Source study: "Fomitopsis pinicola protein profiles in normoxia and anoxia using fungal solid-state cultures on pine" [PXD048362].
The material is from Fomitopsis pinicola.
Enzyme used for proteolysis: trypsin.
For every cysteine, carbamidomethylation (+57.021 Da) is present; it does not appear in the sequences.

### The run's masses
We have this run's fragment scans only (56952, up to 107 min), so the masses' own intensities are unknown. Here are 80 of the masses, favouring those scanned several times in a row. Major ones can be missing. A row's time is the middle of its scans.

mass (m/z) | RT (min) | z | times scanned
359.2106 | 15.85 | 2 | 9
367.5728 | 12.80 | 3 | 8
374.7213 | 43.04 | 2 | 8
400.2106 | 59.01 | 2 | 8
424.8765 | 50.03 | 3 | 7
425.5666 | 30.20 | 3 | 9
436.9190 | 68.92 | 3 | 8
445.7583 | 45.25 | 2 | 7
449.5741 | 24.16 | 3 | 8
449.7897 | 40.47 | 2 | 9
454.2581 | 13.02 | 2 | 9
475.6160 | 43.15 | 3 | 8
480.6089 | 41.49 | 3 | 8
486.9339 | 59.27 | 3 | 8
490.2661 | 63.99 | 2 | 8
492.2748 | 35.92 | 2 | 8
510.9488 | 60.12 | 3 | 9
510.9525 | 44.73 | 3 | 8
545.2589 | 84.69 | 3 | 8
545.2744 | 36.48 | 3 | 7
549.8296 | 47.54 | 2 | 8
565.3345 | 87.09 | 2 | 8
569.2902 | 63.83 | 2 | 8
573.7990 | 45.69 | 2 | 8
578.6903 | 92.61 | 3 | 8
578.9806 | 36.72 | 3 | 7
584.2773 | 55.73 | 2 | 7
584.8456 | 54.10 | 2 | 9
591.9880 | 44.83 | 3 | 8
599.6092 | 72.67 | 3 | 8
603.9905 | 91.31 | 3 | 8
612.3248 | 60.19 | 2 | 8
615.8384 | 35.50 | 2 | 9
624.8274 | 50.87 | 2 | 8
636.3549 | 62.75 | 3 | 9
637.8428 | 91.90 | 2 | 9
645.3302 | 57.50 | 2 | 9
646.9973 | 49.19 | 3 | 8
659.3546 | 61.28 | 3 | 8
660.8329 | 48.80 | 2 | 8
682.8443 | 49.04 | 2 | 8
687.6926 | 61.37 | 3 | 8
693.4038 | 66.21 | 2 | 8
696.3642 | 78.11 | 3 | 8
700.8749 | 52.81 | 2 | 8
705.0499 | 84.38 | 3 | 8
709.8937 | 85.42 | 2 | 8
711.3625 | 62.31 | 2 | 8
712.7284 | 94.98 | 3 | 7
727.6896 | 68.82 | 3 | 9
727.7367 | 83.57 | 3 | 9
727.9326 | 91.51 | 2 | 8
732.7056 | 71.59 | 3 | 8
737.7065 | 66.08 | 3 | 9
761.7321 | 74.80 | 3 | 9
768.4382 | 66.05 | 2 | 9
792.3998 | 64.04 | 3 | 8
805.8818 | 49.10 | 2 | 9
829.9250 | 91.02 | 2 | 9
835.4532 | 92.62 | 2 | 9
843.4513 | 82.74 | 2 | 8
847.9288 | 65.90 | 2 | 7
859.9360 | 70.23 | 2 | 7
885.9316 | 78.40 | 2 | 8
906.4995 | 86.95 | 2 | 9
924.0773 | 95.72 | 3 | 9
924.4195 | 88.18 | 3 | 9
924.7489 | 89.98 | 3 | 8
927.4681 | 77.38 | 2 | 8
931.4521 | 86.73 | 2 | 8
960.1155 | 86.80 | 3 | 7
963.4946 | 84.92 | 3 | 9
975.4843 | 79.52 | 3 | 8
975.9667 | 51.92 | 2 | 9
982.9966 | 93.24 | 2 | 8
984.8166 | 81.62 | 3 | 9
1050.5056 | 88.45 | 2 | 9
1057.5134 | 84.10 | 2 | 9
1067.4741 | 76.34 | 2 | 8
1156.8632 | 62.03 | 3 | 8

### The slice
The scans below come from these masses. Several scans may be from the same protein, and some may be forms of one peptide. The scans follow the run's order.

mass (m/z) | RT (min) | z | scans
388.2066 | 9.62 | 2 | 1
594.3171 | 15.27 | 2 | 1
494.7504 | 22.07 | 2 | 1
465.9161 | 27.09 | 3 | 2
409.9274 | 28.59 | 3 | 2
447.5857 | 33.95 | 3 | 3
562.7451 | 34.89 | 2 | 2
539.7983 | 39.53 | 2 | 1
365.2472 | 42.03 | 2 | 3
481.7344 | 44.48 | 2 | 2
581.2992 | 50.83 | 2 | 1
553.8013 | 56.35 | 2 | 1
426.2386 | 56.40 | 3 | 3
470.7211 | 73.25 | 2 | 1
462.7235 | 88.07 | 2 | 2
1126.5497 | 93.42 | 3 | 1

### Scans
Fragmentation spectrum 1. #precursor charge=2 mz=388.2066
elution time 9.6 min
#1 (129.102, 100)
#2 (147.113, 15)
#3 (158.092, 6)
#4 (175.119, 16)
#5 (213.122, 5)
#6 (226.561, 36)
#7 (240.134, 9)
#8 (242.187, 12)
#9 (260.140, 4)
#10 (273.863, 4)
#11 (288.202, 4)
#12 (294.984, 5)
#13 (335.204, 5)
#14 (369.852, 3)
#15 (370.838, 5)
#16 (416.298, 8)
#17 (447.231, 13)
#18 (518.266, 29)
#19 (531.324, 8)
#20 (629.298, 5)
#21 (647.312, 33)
Putative peptide: KEAGSAGR
Conf.: 95%
Source protein: serine--tRNA ligase (FOMPIDRAFT_1119187, S8EAI0, Fomitopsis schrenkii)
Assignments: 158.092: y1-NH3, 175.119: y1, 240.134: b2-H2O, 447.231: y5, 518.266: y6, 629.298: y7-H2O, 647.312: y7

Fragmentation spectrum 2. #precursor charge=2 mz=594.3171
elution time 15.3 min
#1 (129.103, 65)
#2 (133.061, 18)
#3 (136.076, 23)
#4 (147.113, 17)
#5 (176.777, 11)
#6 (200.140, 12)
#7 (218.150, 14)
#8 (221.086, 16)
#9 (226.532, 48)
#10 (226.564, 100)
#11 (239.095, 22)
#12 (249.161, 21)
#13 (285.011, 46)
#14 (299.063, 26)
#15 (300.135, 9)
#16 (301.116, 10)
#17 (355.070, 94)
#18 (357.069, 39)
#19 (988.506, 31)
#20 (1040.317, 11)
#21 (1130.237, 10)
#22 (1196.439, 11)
Putative peptide: AKENADELVAK
Conf.: 90%
Source protein: serine--tRNA ligase (FOMPIDRAFT_1119187, S8EAI0, Fomitopsis schrenkii)
Assignments: 129.103: y1-H2O, 147.113: y1, 200.140: b2, 218.150: y2, 988.506: y9

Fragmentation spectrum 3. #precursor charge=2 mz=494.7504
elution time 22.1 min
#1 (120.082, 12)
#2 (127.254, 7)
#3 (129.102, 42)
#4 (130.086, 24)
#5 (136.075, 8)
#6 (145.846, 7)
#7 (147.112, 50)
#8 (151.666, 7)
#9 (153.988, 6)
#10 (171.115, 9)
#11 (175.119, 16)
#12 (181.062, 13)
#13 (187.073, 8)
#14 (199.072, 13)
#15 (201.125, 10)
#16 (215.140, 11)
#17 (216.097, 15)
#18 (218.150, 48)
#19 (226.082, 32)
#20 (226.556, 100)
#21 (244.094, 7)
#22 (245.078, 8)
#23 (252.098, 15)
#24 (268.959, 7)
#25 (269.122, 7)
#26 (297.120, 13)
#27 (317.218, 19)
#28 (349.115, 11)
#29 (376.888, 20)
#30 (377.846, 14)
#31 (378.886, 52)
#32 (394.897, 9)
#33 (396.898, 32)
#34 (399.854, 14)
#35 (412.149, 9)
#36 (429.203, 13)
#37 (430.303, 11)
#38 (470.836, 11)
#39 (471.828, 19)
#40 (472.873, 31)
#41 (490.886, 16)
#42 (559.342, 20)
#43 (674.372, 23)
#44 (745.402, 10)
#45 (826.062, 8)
Putative peptide: ENADELVAK
Conf.: 99%
Source protein: serine--tRNA ligase (FOMPIDRAFT_1119187, S8EAI0, Fomitopsis schrenkii)
Assignments: 129.102: y1-H2O, 130.086: y1-NH3, 147.112: y1, 201.125: y2-NH3, 216.097: a2, 218.150: y2, 226.082: b2-H2O, 244.094: b2, 297.120: b3-H2O, 317.218: y3, 412.149: b4-H2O, 430.303: y4, 559.342: y5, 674.372: y6, 745.402: y7

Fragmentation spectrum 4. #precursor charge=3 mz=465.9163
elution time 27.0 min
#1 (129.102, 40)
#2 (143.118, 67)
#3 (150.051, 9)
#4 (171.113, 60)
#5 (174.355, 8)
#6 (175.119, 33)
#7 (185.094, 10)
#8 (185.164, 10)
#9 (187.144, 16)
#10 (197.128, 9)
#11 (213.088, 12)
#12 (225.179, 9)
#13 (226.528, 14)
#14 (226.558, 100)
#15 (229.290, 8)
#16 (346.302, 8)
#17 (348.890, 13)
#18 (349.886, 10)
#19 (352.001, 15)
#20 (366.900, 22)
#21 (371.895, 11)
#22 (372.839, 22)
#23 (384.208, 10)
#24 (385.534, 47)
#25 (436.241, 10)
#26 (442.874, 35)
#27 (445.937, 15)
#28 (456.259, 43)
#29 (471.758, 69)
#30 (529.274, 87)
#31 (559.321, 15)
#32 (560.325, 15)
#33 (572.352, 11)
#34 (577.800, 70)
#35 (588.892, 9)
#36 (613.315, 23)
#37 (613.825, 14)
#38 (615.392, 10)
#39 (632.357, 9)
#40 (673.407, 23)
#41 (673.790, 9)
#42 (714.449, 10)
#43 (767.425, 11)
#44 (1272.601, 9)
Putative peptide: GLAPDASPENLRR
Conf.: 99%
Source protein: NADP-dependent oxidoreductase domain-containing protein (FOMPIDRAFT_1021199, S8EM75, Fomitopsis schrenkii)
Assignments: 143.118: a2, 171.113: b2, 175.119: y1, 185.094: int SP, 213.088: int PD, 384.208: y6-NH3++, 385.534: y10+++, 436.241: y7++, 471.758: y8++, 529.274: y9++, 577.800: y10++, 613.315: y11++, 767.425: y6-NH3

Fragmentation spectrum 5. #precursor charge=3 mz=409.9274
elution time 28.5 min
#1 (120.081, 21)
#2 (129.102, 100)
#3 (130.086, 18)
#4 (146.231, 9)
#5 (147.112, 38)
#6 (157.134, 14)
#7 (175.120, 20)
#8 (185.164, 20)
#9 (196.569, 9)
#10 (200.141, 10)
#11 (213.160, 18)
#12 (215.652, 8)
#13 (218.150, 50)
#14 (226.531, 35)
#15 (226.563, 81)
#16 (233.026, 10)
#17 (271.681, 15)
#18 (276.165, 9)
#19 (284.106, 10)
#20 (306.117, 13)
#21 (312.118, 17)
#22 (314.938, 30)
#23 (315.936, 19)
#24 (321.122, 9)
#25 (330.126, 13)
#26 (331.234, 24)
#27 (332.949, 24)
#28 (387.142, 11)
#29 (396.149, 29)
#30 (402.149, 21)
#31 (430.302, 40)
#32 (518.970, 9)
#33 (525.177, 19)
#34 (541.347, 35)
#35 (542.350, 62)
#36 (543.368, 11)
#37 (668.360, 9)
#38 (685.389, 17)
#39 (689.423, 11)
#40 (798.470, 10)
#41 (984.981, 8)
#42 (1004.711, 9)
Putative peptide: KKELDALVIAK
Conf.: 50%
Could also be: KKELDALVLAK (50%)
The sequence fits with Ile and with Leu.
Source protein: serine--tRNA ligase (FOMPIDRAFT_1119187, S8EAI0, Fomitopsis schrenkii)
Assignments (top candidate): 129.102: b2++, 130.086: y1-NH3, 147.112: y1, 200.141: y2-H2O, 215.652: y4++, 218.150: y2, 331.234: y3, 430.302: y4, 668.360: b6-NH3, 685.389: b6, 798.470: b7

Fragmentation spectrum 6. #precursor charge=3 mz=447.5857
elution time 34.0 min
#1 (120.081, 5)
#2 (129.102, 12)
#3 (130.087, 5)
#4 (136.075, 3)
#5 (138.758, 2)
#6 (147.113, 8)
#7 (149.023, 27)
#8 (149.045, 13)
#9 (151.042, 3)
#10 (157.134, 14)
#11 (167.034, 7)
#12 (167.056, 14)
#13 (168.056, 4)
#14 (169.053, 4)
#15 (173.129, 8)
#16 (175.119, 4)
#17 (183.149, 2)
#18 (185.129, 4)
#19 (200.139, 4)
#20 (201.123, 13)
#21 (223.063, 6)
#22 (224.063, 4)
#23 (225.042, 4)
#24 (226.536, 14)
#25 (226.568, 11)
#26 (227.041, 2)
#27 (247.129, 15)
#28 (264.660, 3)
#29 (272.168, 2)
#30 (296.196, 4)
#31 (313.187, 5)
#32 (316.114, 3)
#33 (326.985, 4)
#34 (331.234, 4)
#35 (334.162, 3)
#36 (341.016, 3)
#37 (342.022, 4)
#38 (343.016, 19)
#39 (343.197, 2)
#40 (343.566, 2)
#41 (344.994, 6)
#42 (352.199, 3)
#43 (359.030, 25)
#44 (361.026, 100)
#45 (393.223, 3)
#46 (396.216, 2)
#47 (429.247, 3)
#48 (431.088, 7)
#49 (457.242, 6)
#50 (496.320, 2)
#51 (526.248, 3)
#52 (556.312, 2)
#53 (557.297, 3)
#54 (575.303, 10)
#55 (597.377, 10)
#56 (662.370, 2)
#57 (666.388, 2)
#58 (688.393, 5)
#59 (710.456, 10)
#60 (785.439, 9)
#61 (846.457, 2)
Putative peptide: VDKNVPIEDAIK
Conf.: 90%
Source protein: NADP-dependent oxidoreductase domain-containing protein (FOMPIDRAFT_1021199, S8EM75, Fomitopsis schrenkii)
Assignments: 129.102: y1-H2O, 130.087: y1-NH3, 147.113: y1, 331.234: y3, 343.197: b3, 393.223: y7++, 429.247: a4, 457.242: b4, 556.312: b5, 557.297: y5-H2O, 575.303: y5, 688.393: y6, 785.439: y7

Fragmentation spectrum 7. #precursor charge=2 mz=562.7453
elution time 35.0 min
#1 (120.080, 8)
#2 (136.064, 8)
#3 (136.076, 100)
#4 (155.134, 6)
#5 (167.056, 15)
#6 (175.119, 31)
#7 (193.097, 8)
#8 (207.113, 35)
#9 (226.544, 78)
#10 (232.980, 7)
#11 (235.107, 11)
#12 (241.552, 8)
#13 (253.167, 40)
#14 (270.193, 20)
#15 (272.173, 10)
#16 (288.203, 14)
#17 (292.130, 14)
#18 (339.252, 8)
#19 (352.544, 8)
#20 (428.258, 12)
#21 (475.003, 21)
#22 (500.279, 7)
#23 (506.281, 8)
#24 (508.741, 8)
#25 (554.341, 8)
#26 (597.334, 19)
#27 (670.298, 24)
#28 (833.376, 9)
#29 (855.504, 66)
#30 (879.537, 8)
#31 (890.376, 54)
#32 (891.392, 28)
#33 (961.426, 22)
Putative peptide: YAGYSTCFR
Conf.: 99%
Source protein: serine--tRNA ligase (FOMPIDRAFT_1119187, S8EAI0, Fomitopsis schrenkii)
Assignments: 120.080: F immonium, 136.076: Y immonium, 175.119: y1, 207.113: a2, 235.107: b2, 292.130: b3, 670.298: y5, 833.376: y6, 890.376: y7, 961.426: y8

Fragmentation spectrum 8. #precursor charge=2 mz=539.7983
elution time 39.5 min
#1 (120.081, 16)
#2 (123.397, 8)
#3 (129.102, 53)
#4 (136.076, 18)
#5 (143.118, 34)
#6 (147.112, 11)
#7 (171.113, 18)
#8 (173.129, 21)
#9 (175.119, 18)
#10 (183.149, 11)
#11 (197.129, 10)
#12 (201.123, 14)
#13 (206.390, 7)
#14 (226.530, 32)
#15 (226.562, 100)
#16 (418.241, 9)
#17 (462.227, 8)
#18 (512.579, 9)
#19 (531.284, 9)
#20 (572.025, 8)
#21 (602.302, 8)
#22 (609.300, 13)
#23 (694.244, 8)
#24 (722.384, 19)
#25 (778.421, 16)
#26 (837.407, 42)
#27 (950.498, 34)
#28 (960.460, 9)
Putative peptide: KLDLFESAR
Conf.: 99%
Source protein: NADP-dependent oxidoreductase domain-containing protein (FOMPIDRAFT_1021199, S8EM75, Fomitopsis schrenkii)
Assignments: 120.081: F immonium, 175.119: y1, 462.227: y4, 531.284: precursor-NH3++, 609.300: y5, 722.384: y6, 837.407: y7, 950.498: y8

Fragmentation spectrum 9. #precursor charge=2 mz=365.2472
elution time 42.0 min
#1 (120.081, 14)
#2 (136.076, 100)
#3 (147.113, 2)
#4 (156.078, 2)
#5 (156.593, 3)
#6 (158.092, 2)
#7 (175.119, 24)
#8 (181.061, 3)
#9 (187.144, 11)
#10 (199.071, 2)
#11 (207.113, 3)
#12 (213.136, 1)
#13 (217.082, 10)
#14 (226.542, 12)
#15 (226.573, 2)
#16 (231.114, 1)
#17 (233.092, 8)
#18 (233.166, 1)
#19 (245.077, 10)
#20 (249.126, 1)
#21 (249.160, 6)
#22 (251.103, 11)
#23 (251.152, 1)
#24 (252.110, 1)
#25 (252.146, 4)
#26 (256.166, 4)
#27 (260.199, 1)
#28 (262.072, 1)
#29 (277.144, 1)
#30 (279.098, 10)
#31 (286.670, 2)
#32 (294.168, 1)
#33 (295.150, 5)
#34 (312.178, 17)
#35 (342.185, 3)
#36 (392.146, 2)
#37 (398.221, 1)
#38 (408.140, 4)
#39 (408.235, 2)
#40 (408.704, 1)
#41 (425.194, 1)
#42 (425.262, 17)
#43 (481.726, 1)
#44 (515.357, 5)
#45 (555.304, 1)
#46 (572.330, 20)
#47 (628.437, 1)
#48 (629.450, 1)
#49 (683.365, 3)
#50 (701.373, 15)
Putative peptide: TLAALIK
Conf.: 90%
Source protein: NADP-dependent oxidoreductase domain-containing protein (FOMPIDRAFT_1021199, S8EM75, Fomitopsis schrenkii)
Assignments: 147.113: y1, 187.144: a2, 260.199: y2, 515.357: y5, 628.437: y6

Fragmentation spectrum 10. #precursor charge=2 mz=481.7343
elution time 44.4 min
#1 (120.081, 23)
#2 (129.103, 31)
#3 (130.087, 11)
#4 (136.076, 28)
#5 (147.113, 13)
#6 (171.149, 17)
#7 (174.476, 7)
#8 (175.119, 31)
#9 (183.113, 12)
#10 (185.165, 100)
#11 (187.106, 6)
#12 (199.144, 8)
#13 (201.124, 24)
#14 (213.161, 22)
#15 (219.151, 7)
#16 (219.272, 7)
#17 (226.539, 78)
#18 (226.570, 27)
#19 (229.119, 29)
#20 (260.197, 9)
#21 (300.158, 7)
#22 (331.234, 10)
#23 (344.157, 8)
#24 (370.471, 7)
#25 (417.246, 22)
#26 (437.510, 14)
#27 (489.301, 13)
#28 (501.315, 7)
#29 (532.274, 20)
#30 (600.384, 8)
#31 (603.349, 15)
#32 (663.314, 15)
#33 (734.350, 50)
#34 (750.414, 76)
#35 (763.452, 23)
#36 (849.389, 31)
Putative peptide: LDAMDLER
Conf.: 99%
Source protein: serine--tRNA ligase (FOMPIDRAFT_1119187, S8EAI0, Fomitopsis schrenkii)
Assignments: 175.119: y1, 201.124: a2, 229.119: b2, 300.158: b3, 417.246: y3, 532.274: y4, 663.314: y5, 734.350: y6

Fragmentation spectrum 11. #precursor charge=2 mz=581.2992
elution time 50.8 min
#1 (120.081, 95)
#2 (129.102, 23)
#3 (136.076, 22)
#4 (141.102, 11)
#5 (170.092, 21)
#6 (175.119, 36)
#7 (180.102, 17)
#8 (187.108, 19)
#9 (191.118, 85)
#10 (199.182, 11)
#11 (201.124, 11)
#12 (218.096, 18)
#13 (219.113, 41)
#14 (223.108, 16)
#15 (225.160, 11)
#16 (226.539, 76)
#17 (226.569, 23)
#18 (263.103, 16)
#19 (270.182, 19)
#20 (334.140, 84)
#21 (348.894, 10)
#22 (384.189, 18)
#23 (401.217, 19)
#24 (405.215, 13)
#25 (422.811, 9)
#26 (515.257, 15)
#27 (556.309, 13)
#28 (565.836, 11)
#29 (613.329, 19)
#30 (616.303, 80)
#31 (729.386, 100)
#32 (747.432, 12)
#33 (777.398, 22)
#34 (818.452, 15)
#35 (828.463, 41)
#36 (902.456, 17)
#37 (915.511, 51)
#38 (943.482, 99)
Putative peptide: AFDVLTNPER
Conf.: 99%
Source protein: J domain-containing protein (FOMPIDRAFT_1033464, S8F5H5, Fomitopsis schrenkii)
Assignments: 120.081: F immonium, 175.119: y1, 191.118: a2, 219.113: b2, 263.103: int FD, 334.140: b3, 384.189: y3-NH3, 401.217: y3, 515.257: y4, 616.303: y5, 729.386: y6, 828.463: y7, 943.482: y8

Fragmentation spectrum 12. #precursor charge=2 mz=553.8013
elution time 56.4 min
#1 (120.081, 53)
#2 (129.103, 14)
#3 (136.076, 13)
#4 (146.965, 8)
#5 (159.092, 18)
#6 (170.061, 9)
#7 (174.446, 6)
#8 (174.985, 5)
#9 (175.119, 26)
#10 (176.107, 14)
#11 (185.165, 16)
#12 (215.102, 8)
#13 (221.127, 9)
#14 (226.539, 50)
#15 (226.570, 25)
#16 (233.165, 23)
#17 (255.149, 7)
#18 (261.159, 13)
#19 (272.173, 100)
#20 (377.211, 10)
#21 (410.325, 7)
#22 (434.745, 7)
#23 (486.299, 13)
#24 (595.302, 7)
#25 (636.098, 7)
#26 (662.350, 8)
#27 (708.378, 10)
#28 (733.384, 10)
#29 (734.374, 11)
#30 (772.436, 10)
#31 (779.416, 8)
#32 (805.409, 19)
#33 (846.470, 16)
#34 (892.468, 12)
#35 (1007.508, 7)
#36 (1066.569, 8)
Putative peptide: VDLALAHDPR
Conf.: 99%
Source protein: J domain-containing protein (FOMPIDRAFT_1033464, S8F5H5, Fomitopsis schrenkii)
Assignments: 175.119: y1, 215.102: b2, 255.149: y2-NH3, 272.173: y2, 595.302: y5, 708.378: y6, 779.416: y7

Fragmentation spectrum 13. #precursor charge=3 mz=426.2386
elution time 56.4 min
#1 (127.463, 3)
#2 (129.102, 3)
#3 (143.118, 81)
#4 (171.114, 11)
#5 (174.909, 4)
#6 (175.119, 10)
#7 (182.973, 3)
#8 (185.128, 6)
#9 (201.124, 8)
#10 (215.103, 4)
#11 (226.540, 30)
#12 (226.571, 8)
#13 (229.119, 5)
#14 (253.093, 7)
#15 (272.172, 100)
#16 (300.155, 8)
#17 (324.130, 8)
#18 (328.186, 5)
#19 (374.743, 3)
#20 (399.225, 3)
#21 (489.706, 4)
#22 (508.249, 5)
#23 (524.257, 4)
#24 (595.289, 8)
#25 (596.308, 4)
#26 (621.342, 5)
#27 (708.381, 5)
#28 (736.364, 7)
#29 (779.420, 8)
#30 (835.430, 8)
Compared with scan 12, the neutral mass is about 170.11 Da heavier. Recurring here: scan 12's y1, y2, y5, y6 and y7.
Putative peptide: GIVDLALAHDPR
Conf.: 99%
Source protein: J domain-containing protein (FOMPIDRAFT_1033464, S8F5H5, Fomitopsis schrenkii)
Assignments: 143.118: a2, 171.114: b2, 175.119: y1, 185.128: int LA, 201.124: int DL-CO, 215.103: int VD, 229.119: int DL, 253.093: int HD, 272.172: y2, 300.155: int DLA, 324.130: int AHD, 328.186: int IVD, 399.225: int VDLA, 524.257: y4, 595.289: y5, 708.381: y6, 779.420: y7

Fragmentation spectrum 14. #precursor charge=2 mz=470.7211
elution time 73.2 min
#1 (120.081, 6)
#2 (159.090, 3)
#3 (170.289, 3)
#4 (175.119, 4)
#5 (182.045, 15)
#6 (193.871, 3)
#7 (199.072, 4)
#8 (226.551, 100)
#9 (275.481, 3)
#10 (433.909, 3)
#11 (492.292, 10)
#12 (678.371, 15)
Putative peptide: DM(+15.99)WGIFR
Conf.: 98%
Source protein: serine--tRNA ligase (FOMPIDRAFT_1119187, S8EAI0, Fomitopsis schrenkii)
Assignments: 120.081: F immonium, 159.090: W immonium, 175.119: y1, 199.072: b2-CH4SO, 492.292: y4, 678.371: y5

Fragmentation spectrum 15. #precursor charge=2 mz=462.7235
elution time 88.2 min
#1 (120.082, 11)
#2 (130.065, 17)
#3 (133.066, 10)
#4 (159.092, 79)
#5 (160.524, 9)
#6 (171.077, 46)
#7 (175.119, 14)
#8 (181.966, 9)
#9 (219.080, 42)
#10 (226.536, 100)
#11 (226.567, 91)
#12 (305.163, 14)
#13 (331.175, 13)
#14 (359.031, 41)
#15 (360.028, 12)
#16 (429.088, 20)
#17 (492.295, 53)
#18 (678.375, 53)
Against scan 14, the neutral mass is about 16.00 Da lighter. The peaks in common include scan 14's y1, y4 and y5.
Putative peptide: DMWGIFR
Conf.: 95%
Source protein: serine--tRNA ligase (FOMPIDRAFT_1119187, S8EAI0, Fomitopsis schrenkii)
Assignments: 120.082: F immonium, 159.092: W immonium, 175.119: y1, 219.080: a2, 305.163: y2-NH3, 331.175: y5-NH3++, 492.295: y4, 678.375: y5

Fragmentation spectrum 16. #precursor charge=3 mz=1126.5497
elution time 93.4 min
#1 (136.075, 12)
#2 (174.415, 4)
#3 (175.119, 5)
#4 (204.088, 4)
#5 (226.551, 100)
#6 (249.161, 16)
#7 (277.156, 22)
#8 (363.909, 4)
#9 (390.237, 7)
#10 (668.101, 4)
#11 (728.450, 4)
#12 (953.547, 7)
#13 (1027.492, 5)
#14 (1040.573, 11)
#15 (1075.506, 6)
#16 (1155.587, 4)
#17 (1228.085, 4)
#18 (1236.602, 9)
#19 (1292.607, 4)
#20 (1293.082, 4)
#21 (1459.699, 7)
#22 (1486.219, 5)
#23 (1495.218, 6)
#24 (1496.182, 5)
Putative peptide: YLIATSEQPISAFHSDEWFDSPETQLPIR
Conf.: 90%
Source protein: serine--tRNA ligase (FOMPIDRAFT_1119187, S8EAI0, Fomitopsis schrenkii)
Assignments: 136.075: Y immonium, 175.119: y1, 249.161: a2, 277.156: b2, 390.237: b3, 953.547: y8, 1040.573: y9, 1155.587: y10, 1228.085: y21-NH3++, 1236.602: y21++, 1486.219: y26-NH3++

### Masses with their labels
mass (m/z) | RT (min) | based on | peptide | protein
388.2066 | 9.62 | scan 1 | KEAGSAGR | serine--tRNA ligase (S8EAI0)
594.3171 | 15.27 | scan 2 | AKENADELVAK | serine--tRNA ligase (S8EAI0)
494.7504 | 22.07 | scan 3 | ENADELVAK | serine--tRNA ligase (S8EAI0)
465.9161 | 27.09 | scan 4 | GLAPDASPENLRR | NADP-dependent oxidoreductase domain-containing protein (S8EM75)
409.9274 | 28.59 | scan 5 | KKELDALVIAK (I or L uncertain) | serine--tRNA ligase (S8EAI0)
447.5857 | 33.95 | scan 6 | VDKNVPIEDAIK | NADP-dependent oxidoreductase domain-containing protein (S8EM75)
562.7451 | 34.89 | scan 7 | YAGYSTCFR | serine--tRNA ligase (S8EAI0)
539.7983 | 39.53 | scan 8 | KLDLFESAR | NADP-dependent oxidoreductase domain-containing protein (S8EM75)
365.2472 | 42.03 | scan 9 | TLAALIK | NADP-dependent oxidoreductase domain-containing protein (S8EM75)
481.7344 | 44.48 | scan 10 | LDAMDLER | serine--tRNA ligase (S8EAI0)
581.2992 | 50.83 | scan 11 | AFDVLTNPER | J domain-containing protein (S8F5H5)
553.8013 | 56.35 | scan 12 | VDLALAHDPR | J domain-containing protein (S8F5H5)
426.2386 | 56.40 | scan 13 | GIVDLALAHDPR | J domain-containing protein (S8F5H5)
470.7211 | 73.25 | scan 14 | DM(+15.99)WGIFR | serine--tRNA ligase (S8EAI0)
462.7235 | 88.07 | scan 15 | DMWGIFR | serine--tRNA ligase (S8EAI0)
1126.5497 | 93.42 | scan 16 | YLIATSEQPISAFHSDEWFDSPETQLPIR | serine--tRNA ligase (S8EAI0)

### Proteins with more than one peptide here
- Scans 1, 2, 3, 5, 7, 10, 14, 15 and 16: 8 peptides of serine--tRNA ligase (FOMPIDRAFT_1119187, S8EAI0, Fomitopsis schrenkii). These scans cover residues 70-91, 157-164 and 238-290 of its 452 residues.
- Scans 4, 6, 8 and 9: 4 peptides of NADP-dependent oxidoreductase domain-containing protein (FOMPIDRAFT_1021199, S8EM75, Fomitopsis schrenkii). These scans cover residues 102-114 and 128-155 of its 341 residues.
- Scans 11, 12 and 13: 3 peptides of J domain-containing protein (FOMPIDRAFT_1033464, S8F5H5, Fomitopsis schrenkii). These scans cover residues 161-170 and 294-305 of its 390 residues.